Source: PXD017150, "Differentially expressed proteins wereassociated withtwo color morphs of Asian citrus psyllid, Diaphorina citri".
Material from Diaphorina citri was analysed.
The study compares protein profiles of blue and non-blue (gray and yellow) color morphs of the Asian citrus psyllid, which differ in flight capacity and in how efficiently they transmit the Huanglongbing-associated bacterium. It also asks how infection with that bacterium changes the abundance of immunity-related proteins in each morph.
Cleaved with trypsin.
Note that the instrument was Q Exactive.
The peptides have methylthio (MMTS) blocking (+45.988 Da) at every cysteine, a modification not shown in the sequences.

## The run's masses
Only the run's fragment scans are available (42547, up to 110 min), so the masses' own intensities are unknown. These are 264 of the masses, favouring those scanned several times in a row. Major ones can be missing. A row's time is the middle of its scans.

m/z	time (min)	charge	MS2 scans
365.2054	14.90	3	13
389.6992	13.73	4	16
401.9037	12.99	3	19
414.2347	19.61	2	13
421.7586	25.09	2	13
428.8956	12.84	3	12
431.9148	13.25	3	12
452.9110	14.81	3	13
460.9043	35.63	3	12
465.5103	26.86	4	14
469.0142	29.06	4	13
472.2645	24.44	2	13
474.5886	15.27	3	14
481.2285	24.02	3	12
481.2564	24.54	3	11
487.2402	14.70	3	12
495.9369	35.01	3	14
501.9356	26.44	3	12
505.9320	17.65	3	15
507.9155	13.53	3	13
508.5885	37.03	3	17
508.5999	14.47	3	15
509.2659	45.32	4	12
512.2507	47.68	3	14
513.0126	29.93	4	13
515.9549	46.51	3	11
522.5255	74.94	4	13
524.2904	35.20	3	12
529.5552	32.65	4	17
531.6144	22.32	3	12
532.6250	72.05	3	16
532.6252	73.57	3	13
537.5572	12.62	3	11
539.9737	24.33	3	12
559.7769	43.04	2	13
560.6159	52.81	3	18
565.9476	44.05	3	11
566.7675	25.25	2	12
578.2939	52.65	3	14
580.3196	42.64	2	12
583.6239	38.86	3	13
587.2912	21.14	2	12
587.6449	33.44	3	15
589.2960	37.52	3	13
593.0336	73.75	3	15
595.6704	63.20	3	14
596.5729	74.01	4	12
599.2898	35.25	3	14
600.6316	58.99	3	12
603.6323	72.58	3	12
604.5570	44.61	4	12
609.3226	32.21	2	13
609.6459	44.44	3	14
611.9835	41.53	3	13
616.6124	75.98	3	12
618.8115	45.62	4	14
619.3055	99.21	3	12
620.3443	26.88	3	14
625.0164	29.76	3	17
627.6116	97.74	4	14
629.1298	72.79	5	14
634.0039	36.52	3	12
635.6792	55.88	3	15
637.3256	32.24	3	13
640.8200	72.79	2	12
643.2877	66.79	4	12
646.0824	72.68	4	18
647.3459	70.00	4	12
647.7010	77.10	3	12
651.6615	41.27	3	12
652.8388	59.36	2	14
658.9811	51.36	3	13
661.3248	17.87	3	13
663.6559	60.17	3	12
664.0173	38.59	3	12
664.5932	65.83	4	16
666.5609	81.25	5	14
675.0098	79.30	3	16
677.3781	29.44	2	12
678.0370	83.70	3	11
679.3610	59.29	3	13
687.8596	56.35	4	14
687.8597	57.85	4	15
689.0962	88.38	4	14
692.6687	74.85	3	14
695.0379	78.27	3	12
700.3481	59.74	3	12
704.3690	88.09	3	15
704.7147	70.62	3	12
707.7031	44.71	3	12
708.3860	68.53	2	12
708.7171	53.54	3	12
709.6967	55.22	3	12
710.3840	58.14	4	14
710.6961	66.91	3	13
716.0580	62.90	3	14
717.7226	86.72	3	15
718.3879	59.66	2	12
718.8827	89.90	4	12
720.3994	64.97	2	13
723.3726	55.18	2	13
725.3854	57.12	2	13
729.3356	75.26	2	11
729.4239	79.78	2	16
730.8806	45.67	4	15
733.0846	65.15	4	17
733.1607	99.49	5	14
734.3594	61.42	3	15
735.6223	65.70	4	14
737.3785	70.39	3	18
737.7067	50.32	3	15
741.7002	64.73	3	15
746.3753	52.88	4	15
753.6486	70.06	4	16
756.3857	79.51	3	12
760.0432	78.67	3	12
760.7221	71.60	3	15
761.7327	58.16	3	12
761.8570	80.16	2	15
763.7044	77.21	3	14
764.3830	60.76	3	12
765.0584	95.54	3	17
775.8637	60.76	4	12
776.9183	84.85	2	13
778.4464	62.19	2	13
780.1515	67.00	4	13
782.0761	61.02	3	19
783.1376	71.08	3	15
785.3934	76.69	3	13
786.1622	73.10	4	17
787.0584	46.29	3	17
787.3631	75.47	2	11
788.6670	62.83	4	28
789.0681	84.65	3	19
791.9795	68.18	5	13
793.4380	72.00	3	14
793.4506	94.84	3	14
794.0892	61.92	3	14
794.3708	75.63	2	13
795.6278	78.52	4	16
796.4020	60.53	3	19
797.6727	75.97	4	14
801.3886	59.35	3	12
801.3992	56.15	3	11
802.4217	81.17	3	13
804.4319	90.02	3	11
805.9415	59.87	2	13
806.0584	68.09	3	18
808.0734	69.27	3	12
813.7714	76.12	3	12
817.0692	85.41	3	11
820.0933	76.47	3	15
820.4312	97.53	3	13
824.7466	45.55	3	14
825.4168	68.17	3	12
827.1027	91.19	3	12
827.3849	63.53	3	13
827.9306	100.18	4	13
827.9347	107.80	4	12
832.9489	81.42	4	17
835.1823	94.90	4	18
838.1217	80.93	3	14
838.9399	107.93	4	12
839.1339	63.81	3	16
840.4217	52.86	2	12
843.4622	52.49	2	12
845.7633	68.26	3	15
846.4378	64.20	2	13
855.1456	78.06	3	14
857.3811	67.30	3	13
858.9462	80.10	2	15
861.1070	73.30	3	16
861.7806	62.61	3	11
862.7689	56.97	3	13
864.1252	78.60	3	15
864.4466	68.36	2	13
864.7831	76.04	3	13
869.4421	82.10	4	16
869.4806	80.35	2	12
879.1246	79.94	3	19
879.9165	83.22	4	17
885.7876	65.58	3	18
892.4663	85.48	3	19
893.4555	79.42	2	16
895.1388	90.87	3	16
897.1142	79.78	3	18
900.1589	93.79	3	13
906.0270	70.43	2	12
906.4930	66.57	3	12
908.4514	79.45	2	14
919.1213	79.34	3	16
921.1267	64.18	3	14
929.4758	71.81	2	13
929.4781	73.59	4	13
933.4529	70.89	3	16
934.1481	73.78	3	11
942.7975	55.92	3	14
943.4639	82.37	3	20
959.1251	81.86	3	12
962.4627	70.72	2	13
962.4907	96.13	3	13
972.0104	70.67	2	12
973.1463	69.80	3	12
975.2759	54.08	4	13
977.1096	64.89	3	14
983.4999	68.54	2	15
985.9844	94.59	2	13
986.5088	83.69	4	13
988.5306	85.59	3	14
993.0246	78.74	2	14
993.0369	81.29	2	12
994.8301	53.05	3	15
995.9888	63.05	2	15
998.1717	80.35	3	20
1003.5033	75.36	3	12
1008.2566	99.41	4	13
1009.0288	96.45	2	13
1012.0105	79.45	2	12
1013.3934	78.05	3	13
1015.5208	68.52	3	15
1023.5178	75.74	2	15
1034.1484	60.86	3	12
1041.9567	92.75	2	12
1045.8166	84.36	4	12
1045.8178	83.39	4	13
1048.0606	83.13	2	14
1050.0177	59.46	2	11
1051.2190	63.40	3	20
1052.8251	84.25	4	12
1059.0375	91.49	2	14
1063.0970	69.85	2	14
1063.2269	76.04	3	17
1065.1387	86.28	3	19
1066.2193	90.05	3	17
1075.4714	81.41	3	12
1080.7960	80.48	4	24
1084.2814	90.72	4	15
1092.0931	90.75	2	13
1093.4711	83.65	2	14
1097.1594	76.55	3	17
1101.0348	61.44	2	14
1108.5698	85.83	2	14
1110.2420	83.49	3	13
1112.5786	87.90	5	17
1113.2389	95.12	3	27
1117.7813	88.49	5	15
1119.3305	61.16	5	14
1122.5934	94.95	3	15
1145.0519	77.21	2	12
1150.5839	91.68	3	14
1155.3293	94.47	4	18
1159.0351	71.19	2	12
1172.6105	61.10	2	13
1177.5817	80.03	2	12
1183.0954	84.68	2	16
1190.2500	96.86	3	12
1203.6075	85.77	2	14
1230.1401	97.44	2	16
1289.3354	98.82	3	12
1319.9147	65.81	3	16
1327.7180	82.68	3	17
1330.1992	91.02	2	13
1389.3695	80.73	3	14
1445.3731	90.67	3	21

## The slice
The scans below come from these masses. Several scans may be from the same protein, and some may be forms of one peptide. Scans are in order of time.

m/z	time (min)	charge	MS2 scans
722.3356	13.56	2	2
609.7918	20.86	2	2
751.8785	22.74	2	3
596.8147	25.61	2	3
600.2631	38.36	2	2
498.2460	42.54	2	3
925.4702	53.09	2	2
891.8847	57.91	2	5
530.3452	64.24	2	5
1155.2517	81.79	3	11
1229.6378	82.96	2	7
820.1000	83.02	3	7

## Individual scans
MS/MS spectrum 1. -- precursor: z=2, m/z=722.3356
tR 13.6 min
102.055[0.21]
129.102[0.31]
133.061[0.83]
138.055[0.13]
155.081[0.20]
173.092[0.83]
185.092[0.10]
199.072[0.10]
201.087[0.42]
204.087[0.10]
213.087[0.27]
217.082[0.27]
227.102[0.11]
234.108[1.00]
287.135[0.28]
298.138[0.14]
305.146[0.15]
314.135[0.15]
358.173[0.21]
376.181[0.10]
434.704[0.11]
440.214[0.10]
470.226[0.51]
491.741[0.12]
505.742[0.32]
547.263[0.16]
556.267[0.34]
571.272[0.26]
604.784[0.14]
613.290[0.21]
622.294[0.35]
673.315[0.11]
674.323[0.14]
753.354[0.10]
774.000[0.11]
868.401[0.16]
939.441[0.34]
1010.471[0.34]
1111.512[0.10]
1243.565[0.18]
Best candidate: AEPDTKEPEAAATN, firm, 98%
Assignments: 102.055: immonium E, 133.061: y1, 173.092: a2, 185.092: internal-PD-CO, 201.087: b2, 213.087: internal-PD, 217.082: y2-NH3, 227.102: internal-EP, 234.108: y2, 287.135: y3-H2O, 298.138: b3, 305.146: y3, 314.135: internal-PDT, 358.173: y4-H2O, 376.181: y4, 434.704: b8^2, 440.214: internal-PEAAA, 571.272: internal-PDTKE, 613.290: y12-H2O^2, 622.294: y12^2, 673.315: y7, 868.401: b8

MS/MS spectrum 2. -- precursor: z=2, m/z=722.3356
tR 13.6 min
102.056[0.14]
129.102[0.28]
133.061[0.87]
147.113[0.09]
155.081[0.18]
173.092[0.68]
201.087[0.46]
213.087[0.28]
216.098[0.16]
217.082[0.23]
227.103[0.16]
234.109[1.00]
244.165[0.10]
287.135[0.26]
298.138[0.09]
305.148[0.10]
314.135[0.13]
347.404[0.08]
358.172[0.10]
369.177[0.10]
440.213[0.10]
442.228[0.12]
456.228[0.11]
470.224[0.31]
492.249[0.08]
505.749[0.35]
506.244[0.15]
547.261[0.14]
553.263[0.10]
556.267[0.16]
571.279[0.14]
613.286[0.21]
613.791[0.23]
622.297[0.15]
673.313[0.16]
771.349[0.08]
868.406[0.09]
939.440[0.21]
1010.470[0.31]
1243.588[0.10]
The same precursor as scan 1 and at about the same time. Recurring here: scan 1's b2, b3, b8, y1, y2, y3, y7 and y12^2.
Best candidate: AEPDTKEPEAAATN, good, 95%
Assignments: 102.056: immonium E, 133.061: y1, 173.092: a2, 201.087: b2, 213.087: internal-PD, 216.098: y2-H2O, 217.082: y2-NH3, 227.103: internal-EP, 234.109: y2, 287.135: y3-H2O, 298.138: b3, 305.148: y3, 314.135: internal-PDT, 358.172: y4-H2O, 369.177: internal-PEAA, 440.213: internal-PEAAA, 442.228: internal-PDTK, 613.286: y12-H2O^2, 613.791: y12-NH3^2, 622.297: y12^2, 673.313: y7, 771.349: b7, 868.406: b8, 1243.588: y12

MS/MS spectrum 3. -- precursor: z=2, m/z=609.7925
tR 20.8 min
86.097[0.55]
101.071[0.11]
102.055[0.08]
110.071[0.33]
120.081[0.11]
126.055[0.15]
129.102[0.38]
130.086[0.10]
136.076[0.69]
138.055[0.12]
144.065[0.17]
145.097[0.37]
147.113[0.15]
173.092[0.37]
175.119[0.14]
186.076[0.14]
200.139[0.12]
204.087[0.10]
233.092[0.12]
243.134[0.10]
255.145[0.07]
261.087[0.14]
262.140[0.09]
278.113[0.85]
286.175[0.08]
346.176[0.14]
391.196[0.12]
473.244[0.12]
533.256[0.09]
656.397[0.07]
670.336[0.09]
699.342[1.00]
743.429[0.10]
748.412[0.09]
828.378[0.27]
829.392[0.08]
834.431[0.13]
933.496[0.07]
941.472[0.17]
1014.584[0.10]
Best candidate: YNIEPESNPR, firm, 99%
Assignments: 86.097: immonium L/I, 102.055: immonium E, 136.076: immonium Y, 175.119: y1, 243.134: internal-IE, 255.145: y2-NH3, 261.087: b2-NH3, 278.113: b2, 391.196: b3, 473.244: y4, 699.342: y6, 828.378: y7, 941.472: y8

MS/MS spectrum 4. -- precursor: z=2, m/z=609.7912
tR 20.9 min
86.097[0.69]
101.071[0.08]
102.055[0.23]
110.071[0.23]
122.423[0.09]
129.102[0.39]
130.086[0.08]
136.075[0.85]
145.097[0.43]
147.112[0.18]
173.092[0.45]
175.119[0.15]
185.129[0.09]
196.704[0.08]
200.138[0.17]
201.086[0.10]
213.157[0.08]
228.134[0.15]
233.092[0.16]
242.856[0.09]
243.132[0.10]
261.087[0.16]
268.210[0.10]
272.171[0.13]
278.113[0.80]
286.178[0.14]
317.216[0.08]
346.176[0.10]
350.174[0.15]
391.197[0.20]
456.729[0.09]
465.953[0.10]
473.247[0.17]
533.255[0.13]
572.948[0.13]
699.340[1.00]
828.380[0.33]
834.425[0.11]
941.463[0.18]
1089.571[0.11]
The same precursor as scan 3 and at about the same time. Recurring here: that scan's b2, b3, y1, y4, y6, y7 and y8.
Best candidate: YNIEPESNPR, firm, 99%
Assignments: 86.097: immonium L/I, 102.055: immonium E, 136.075: immonium Y, 175.119: y1, 200.138: internal-NI-CO, 228.134: internal-NI, 243.132: internal-IE, 261.087: b2-NH3, 272.171: y2, 278.113: b2, 350.174: y6^2, 391.197: b3, 473.247: y4, 699.340: y6, 828.380: y7, 941.463: y8

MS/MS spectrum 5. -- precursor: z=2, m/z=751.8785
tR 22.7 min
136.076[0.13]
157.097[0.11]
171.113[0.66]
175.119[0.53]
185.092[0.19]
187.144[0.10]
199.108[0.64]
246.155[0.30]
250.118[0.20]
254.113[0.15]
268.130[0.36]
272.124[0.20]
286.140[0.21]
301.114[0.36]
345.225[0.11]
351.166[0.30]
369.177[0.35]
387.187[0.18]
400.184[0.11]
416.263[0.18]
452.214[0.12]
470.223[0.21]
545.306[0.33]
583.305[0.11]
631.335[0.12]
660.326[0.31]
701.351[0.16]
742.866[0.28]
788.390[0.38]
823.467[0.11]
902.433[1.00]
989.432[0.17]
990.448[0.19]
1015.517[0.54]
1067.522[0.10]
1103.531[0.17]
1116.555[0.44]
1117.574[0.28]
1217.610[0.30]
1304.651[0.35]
Best candidate: TPSTTLNQDEAVAR, firm, 99%
Assignments: 157.097: internal-PS-CO, 171.113: a2, 175.119: y1, 185.092: internal-PS, 199.108: b2, 246.155: y2, 268.130: b3-H2O, 286.140: b3, 345.225: y3, 369.177: b4-H2O, 387.187: b4, 416.263: y4, 470.223: b5-H2O, 545.306: y5, 583.305: b6-H2O, 660.326: y6, 701.351: y13^2, 742.866: p-H2O^2, 788.390: y7, 902.433: y8, 1015.517: y9, 1116.555: y10, 1217.610: y11, 1304.651: y12

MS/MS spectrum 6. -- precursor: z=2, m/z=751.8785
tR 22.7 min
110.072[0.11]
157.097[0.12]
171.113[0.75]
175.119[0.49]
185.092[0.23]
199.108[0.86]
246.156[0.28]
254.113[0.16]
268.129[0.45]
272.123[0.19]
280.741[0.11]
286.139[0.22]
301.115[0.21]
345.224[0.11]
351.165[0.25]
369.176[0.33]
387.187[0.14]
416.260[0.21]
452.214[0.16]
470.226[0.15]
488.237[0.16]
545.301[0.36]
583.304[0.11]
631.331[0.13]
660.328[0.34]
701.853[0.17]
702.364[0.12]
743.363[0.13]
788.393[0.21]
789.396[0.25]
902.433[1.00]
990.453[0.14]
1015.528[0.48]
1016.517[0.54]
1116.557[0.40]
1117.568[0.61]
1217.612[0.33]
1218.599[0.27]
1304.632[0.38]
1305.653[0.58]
Same precursor as scan 5 and at about the same time. Recurring here: scan 5's y5, y6, y7, y8, y9, y10, y11 and y12.
Best candidate: TPSTTLNQDEAVAR, firm, 99%
Assignments: 157.097: internal-PS-CO, 171.113: a2, 175.119: y1, 185.092: internal-PS, 199.108: b2, 246.156: y2, 268.129: b3-H2O, 286.139: b3, 345.224: y3, 369.176: b4-H2O, 387.187: b4, 416.260: y4, 470.226: b5-H2O, 488.237: b5, 545.301: y5, 583.304: b6-H2O, 660.328: y6, 743.363: p-NH3^2, 788.393: y7, 902.433: y8, 1015.528: y9, 1116.557: y10, 1217.612: y11, 1304.632: y12

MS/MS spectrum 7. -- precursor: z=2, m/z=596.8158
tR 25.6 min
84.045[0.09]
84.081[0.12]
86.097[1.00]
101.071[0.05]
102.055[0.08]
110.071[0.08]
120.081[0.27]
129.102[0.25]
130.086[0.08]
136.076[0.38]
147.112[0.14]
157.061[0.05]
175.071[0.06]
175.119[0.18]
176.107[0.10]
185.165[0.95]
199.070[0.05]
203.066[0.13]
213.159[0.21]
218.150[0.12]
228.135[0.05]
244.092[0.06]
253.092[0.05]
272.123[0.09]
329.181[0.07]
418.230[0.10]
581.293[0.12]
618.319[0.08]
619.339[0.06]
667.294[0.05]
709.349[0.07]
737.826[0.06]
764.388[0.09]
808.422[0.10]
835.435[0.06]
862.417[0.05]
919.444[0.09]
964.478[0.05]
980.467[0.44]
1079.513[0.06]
Best candidate: LVGDVQYAEAK, firm, 99%
Assignments: 84.045: immonium E-H2O, 84.081: immonium K-NH3, 86.097: immonium L/I, 101.071: immonium Q, 102.055: immonium E, 129.102: y1-H2O, 130.086: y1-NH3, 136.076: immonium Y, 147.112: y1, 185.165: a2, 213.159: b2, 218.150: y2, 228.135: internal-VQ, 272.123: internal-VGD, 329.181: y3-H2O, 418.230: y4, 581.293: y5, 709.349: y6, 808.422: y7, 980.467: y9

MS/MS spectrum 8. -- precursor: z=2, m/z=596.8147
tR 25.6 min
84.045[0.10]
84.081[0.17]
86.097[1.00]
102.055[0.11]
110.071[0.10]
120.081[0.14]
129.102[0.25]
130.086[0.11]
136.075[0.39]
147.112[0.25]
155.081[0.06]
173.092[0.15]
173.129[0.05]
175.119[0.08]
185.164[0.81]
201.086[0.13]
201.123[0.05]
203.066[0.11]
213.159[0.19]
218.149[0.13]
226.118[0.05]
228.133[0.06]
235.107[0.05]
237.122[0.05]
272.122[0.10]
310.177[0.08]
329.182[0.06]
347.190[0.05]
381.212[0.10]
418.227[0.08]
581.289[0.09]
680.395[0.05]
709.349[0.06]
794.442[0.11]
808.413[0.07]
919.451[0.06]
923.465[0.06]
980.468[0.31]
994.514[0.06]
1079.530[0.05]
Same precursor as scan 7 and at about the same time. The peaks in common include that scan's b2, y1, y2, y4, y5, y6, y7 and y9.
Best candidate: LVGDVQYAEAK, firm, 99%
Assignments: 84.045: immonium E-H2O, 84.081: immonium K-NH3, 86.097: immonium L/I, 102.055: immonium E, 129.102: y1-H2O, 130.086: y1-NH3, 136.075: immonium Y, 147.112: y1, 185.164: a2, 201.123: y2-NH3, 213.159: b2, 218.149: y2, 228.133: internal-VQ, 235.107: internal-YA, 329.182: y3-H2O, 347.190: y3, 418.227: y4, 581.289: y5, 709.349: y6, 808.413: y7, 980.468: y9, 1079.530: y10
Probable co-eluting peptide: EAAENSLVAYK [z=2] - 201.086: b2, 272.122: b3, 310.177: y2, 381.212: y3, 680.395: y6, 794.442: y7, 994.514: y9

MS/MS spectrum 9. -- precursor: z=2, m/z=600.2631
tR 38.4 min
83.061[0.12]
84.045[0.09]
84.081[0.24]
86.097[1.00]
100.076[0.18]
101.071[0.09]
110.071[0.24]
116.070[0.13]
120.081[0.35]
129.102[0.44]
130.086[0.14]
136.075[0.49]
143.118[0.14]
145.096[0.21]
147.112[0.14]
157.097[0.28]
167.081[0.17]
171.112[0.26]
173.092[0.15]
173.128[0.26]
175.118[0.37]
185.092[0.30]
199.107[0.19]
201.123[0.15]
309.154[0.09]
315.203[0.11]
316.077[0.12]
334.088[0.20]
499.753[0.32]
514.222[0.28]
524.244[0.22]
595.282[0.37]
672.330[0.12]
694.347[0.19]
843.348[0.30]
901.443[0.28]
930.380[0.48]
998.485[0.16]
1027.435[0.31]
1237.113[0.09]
Best candidate: ATPSCVAFSDR, firm, 99%
Assignments: 120.081: immonium F, 145.096: a2, 173.092: b2, 175.118: y1, 316.077: internal-PSC-H2O, 334.088: internal-PSC, 514.222: y9^2, 524.244: y4, 595.282: y5, 694.347: y6, 843.348: y7, 930.380: y8, 1027.435: y9

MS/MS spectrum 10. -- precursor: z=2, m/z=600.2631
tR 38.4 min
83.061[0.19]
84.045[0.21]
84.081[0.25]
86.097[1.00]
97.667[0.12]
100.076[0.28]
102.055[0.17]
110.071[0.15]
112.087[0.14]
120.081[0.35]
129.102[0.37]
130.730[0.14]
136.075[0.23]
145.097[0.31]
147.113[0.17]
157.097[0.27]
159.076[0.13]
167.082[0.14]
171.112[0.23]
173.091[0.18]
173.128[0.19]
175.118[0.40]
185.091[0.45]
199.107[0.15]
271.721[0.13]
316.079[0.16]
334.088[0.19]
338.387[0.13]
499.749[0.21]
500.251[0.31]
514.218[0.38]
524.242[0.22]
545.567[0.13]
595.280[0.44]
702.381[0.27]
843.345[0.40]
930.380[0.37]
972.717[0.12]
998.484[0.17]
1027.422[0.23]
The same precursor as scan 9 and at about the same time. Recurring here: scan 9's b2, y1, y4, y5, y7, y8, y9 and y9^2.
Best candidate: ATPSCVAFSDR, firm, 99%
Assignments: 112.087: immonium R-NH3, 120.081: immonium F, 145.097: a2, 173.091: b2, 175.118: y1, 316.079: internal-PSC-H2O, 334.088: internal-PSC, 514.218: y9^2, 524.242: y4, 595.280: y5, 843.345: y7, 930.380: y8, 1027.422: y9

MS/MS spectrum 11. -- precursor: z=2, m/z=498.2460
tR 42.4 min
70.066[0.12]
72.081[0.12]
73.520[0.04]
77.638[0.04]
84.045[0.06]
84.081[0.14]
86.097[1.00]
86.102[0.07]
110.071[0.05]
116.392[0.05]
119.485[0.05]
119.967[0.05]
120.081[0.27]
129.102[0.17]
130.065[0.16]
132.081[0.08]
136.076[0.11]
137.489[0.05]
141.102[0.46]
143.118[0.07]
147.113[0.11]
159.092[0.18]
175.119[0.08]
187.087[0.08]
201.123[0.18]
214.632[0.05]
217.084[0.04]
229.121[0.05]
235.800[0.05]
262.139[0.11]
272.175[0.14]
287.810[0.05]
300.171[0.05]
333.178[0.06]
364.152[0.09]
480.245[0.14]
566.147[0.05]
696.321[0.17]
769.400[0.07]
Best candidate: LWTDFADK, firm, 99%
Assignments: 84.081: immonium K-NH3, 86.097: immonium L/I, 120.081: immonium F, 129.102: y1-H2O, 147.113: y1, 159.092: immonium W, 217.084: internal-TD, 262.139: y2, 272.175: a2, 300.171: b2, 333.178: y3, 364.152: internal-TDF, 480.245: y4, 696.321: y6

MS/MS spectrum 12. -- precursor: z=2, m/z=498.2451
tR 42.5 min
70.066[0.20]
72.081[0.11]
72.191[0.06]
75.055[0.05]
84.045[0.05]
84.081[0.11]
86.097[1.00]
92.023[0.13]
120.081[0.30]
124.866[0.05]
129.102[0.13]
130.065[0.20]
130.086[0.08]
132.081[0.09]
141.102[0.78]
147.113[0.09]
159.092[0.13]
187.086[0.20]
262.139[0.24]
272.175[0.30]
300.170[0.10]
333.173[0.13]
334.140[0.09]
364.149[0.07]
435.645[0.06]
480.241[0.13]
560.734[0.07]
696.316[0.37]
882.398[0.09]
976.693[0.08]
Same precursor as scan 11 and at about the same time. Recurring here: that scan's b2, y1, y2, y3, y4 and y6.
Best candidate: LWTDFADK, firm, 99%
Assignments: 84.081: immonium K-NH3, 86.097: immonium L/I, 120.081: immonium F, 129.102: y1-H2O, 130.086: y1-NH3, 147.113: y1, 159.092: immonium W, 262.139: y2, 272.175: a2, 300.170: b2, 333.173: y3, 334.140: internal-DFA, 364.149: internal-TDF, 480.241: y4, 696.316: y6, 882.398: y7

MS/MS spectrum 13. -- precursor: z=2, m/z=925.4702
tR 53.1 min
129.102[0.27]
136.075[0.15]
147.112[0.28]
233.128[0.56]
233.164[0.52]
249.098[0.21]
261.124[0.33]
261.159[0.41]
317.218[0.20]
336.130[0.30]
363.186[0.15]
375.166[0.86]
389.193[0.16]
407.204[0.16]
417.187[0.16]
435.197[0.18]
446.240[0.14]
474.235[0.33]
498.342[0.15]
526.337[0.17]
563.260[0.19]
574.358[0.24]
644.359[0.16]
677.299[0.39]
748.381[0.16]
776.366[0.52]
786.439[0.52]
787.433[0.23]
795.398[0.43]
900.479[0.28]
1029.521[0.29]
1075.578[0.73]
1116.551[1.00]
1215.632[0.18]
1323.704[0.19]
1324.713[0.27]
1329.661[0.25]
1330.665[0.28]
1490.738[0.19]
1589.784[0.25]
Best candidate: FLPYNVSENPDGSIGIK, firm, 99%
Assignments: 129.102: y1-H2O, 136.075: immonium Y, 147.112: y1, 233.128: internal-PY-CO, 233.164: a2, 261.124: internal-PY, 261.159: b2, 317.218: y3, 375.166: internal-PYN, 474.235: internal-PYNV, 574.358: y6, 786.439: y8, 795.398: y15^2, 900.479: y9, 1029.521: y10, 1116.551: y11, 1215.632: y12, 1329.661: y13, 1330.665: y13 M+1, 1589.784: y15

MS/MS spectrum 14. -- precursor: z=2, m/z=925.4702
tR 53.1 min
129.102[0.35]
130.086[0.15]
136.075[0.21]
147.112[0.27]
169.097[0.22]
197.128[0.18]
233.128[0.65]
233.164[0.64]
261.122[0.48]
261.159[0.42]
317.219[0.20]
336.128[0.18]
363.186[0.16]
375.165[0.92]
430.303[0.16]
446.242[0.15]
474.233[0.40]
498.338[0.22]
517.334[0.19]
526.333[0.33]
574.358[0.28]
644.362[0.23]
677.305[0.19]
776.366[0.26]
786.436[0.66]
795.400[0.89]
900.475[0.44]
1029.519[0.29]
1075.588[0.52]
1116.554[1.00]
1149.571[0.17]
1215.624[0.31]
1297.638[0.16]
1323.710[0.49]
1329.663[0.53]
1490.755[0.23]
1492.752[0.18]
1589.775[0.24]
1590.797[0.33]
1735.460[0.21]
The same precursor as scan 13 and at about the same time. Shared peaks include scan 13's y8, y9, y10, y11, y12, y13, y15 and y15^2.
Best candidate: FLPYNVSENPDGSIGIK, firm, 99%
Assignments: 129.102: y1-H2O, 130.086: y1-NH3, 136.075: immonium Y, 147.112: y1, 233.128: internal-PY-CO, 233.164: a2, 261.122: internal-PY, 261.159: b2, 317.219: y3, 375.165: internal-PYN, 430.303: y4, 474.233: internal-PYNV, 517.334: y5, 574.358: y6, 786.436: y8, 795.400: y15^2, 900.475: y9, 1029.519: y10, 1116.554: y11, 1215.624: y12, 1329.663: y13, 1492.752: y14, 1589.775: y15

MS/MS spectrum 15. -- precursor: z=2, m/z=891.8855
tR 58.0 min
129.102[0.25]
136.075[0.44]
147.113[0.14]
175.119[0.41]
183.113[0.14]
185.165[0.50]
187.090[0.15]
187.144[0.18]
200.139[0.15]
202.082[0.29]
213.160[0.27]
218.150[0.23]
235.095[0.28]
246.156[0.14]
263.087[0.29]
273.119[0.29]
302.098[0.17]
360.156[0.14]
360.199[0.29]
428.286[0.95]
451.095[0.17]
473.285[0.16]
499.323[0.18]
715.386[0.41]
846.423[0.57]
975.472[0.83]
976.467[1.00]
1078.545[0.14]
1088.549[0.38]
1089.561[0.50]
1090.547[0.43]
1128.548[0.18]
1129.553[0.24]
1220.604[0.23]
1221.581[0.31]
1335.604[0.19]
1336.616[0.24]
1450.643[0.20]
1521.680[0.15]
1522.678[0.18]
Best candidate: LCADDMLEMNQLNAR, firm, 99%
Assignments: 175.119: y1, 235.095: a2, 246.156: y2, 263.087: b2, 302.098: internal-ADD, 360.156: internal-DML, 360.199: y3, 451.095: internal-CADD, 473.285: y4, 715.386: y6, 846.423: y7, 975.472: y8, 976.467: y8 M+1, 1088.549: y9, 1089.561: y9 M+1

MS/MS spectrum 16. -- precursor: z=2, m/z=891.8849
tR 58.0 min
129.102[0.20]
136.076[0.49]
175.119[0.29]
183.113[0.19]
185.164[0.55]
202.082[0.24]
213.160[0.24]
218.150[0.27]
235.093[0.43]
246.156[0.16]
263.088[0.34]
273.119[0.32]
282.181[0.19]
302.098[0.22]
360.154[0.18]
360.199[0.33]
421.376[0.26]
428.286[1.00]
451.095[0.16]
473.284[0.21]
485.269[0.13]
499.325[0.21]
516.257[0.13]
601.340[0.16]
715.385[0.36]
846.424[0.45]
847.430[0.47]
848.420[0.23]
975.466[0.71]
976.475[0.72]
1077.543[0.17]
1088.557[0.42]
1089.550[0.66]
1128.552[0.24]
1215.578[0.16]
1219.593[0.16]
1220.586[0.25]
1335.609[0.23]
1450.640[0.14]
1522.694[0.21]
Same precursor as scan 15 and at about the same time. Recurring here: scan 15's y1, y2, y3, y4, y6, y7, y8 and y9.
Best candidate: LCADDMLEMNQLNAR, firm, 99%
Assignments: 175.119: y1, 235.093: a2, 246.156: y2, 263.088: b2, 302.098: internal-ADD, 360.199: y3, 451.095: internal-CADD, 473.284: y4, 601.340: y5, 715.385: y6, 846.424: y7, 847.430: y7 M+1, 975.466: y8, 976.475: y8 M+1, 1088.557: y9, 1219.593: y10

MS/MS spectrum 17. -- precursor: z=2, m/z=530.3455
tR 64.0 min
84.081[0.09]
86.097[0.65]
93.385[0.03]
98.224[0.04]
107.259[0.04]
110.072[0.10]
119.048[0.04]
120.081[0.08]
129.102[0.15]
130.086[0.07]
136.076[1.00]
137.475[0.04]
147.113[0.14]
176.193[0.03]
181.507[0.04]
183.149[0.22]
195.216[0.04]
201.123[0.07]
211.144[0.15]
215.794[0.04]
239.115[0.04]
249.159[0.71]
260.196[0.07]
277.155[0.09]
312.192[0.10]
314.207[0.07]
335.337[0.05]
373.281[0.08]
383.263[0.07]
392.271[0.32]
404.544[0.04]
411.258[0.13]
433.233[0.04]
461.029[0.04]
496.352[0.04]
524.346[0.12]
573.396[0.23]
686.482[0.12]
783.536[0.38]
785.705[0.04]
Best candidate: YLPLTVLLK, firm, 99%
Assignments: 84.081: immonium K-NH3, 86.097: immonium L/I, 129.102: y1-H2O, 130.086: y1-NH3, 136.076: immonium Y, 147.113: y1, 183.149: internal-LP-CO, 201.123: internal-TV, 211.144: internal-LP, 249.159: a2, 260.196: y2, 277.155: b2, 312.192: internal-PLT, 314.207: internal-LTV, 373.281: y3, 383.263: y7-H2O^2, 392.271: y7^2, 411.258: internal-PLTV, 524.346: internal-PLTVL, 573.396: y5, 686.482: y6, 783.536: y7

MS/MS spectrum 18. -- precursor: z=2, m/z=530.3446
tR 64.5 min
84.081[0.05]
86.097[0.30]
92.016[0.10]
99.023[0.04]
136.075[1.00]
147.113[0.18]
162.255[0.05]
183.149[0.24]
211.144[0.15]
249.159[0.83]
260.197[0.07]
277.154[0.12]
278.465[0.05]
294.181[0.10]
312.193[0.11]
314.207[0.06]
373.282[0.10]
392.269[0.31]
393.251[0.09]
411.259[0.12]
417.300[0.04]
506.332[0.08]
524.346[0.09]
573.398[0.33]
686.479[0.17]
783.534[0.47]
Same precursor as scan 17. The peaks in common include that scan's b2, y1, y2, y3, y5, y6, y7 and y7^2.
Best candidate: YLPLTVLLK, firm, 99%
Assignments: 84.081: immonium K-NH3, 86.097: immonium L/I, 136.075: immonium Y, 147.113: y1, 183.149: internal-LP-CO, 211.144: internal-LP, 249.159: a2, 260.197: y2, 277.154: b2, 294.181: internal-PLT-H2O, 312.193: internal-PLT, 314.207: internal-LTV, 373.282: y3, 392.269: y7^2, 411.259: internal-PLTV, 524.346: internal-PLTVL, 573.398: y5, 686.479: y6, 783.534: y7

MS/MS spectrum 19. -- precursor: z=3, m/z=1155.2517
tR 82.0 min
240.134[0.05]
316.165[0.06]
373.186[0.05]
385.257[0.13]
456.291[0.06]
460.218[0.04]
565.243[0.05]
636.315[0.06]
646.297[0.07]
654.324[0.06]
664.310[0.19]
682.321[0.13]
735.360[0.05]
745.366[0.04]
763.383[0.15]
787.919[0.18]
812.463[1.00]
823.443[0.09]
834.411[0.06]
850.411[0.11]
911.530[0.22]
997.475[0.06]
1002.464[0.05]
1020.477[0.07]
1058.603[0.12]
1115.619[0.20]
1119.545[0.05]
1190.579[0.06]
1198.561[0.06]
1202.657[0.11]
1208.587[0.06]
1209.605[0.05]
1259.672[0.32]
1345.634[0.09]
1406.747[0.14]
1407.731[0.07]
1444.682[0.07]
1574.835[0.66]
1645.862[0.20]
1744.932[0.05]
Best candidate: no confident match

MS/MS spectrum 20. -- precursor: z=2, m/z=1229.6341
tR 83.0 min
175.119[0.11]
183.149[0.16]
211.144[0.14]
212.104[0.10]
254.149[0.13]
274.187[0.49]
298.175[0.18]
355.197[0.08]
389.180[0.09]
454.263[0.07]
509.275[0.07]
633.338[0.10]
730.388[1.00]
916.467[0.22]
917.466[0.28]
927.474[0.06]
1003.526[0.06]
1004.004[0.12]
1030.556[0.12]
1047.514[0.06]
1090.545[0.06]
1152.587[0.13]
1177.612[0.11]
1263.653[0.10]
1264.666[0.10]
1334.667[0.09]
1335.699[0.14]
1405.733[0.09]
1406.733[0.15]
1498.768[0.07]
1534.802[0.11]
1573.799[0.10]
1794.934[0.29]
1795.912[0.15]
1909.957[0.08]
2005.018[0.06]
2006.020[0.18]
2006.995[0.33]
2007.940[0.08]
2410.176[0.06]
Best candidate: GVPISPNPYQAASFIWPPFDVR, good, 90%
Assignments: 175.119: y1, 183.149: internal-PI-CO, 211.144: internal-PI, 212.104: internal-PN, 254.149: b3, 274.187: y2, 298.175: internal-PIS, 389.180: internal-PYQ, 454.263: b5, 509.275: internal-PISPN, 633.338: y5, 730.388: y6, 916.467: y7, 1263.653: y10, 1264.666: y10 M+1, 1405.733: y12, 1406.733: y12 M+1

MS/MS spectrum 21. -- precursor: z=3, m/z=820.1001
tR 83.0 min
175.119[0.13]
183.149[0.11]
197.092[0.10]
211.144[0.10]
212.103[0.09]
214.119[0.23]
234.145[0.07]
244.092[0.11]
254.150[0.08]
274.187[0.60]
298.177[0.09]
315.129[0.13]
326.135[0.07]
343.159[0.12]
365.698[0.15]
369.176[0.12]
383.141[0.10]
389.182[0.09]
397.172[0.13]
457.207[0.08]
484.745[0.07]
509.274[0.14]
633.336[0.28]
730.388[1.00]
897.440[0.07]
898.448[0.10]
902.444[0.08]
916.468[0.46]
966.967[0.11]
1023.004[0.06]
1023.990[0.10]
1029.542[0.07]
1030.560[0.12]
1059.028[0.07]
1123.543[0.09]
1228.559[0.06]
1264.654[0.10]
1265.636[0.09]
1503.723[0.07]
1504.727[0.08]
Same neutral mass as scan 20, in a different charge state and at about the same time. Shared peaks include that scan's b3, y1, y2, y5, y6 and y7.
Best candidate: GVPISPNPYQAASFIWPPFDVR, good, 90%
Assignments: 175.119: y1, 183.149: internal-PI-CO, 211.144: internal-PI, 212.103: internal-PN, 254.150: b3, 274.187: y2, 298.177: internal-PIS, 365.698: y6^2, 389.182: internal-PYQ, 457.207: internal-PPFD, 509.274: internal-PISPN, 633.336: y5, 730.388: y6, 916.468: y7, 1029.542: y8

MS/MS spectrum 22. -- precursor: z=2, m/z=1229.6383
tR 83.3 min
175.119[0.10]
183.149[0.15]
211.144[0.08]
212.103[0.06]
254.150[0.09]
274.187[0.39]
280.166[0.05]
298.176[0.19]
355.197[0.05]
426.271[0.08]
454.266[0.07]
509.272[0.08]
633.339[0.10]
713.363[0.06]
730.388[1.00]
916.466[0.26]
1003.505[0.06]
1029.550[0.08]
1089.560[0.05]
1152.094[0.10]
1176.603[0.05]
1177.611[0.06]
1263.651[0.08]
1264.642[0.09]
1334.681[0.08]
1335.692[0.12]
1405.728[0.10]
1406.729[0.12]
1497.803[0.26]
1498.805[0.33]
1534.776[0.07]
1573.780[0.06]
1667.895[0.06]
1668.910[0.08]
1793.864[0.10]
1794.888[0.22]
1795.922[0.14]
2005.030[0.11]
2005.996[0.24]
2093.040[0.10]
Same precursor as scan 20 and at about the same time. Recurring here: scan 20's b5, y1, y2, y5, y6, y7, y10 and y12.
Best candidate: GVPISPNPYQAASFIWPPFDVR, firm, 99%
Assignments: 175.119: y1, 183.149: internal-PI-CO, 211.144: internal-PI, 212.103: internal-PN, 254.150: b3, 274.187: y2, 280.166: internal-PIS-H2O, 298.176: internal-PIS, 426.271: a5, 454.266: b5, 509.272: internal-PISPN, 633.339: y5, 713.363: y6-NH3, 730.388: y6, 916.466: y7, 1029.550: y8, 1177.611: b12-H2O, 1263.651: y10, 1264.642: b13-H2O, 1334.681: y11, 1335.692: y11 M+1, 1405.728: y12, 1406.729: y12 M+1

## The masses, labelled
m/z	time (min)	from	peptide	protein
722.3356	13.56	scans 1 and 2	AEPDTKEPEAAATN	Heat shock 70 kDa protein 4 (A0A3Q0IWK1)
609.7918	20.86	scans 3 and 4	YNIEPESNPR	Heat shock 70 kDa protein 4 (A0A3Q0IWK1)
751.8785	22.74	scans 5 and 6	TPSTTLNQDEAVAR	Heat shock 70 kDa protein 4 (A0A3Q0IWK1)
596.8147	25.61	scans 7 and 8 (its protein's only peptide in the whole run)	LVGDVQYAEAK	C-1-tetrahydrofolate synthase, cytoplasmic (A0A3Q0IQA5) (rests on one peptide)
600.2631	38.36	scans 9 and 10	ATPSCVAFSDR	Heat shock 70 kDa protein 4 (A0A3Q0IWK1)
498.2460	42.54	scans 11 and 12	LWTDFADK	Carboxylic ester hydrolase (A0A1S3D8F5)
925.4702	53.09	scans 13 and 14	FLPYNVSENPDGSIGIK	Heat shock 70 kDa protein 4 (A0A3Q0IWK1)
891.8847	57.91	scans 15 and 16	LCADDMLEMNQLNAR	Carboxylic ester hydrolase (A0A1S3D8F5)
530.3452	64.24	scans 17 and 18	YLPLTVLLK	Carboxylic ester hydrolase (A0A1S3D8F5)
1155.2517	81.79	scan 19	unlabelled	-
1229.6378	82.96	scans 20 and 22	GVPISPNPYQAASFIWPPFDVR	Carboxylic ester hydrolase (A0A1S3D8F5)
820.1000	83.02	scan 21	GVPISPNPYQAASFIWPPFDVR	Carboxylic ester hydrolase (A0A1S3D8F5)

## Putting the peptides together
- Scans 1, 2, 3, 4, 5, 6, 9, 10, 13 and 14: 5 peptides of Heat shock 70 kDa protein 4 (LOC103510885, A0A3Q0IWK1). These scans cover residues 37-47, 89-105, 253-262, 362-375 and 877-890 of its 890 residues.
- Scans 11, 12, 15, 16, 17, 18, 20, 21 and 22: 4 peptides of Carboxylic ester hydrolase (LOC103513553, A0A1S3D8F5). These scans cover residues 277-306, 476-490 and 494-502 of its 642 residues.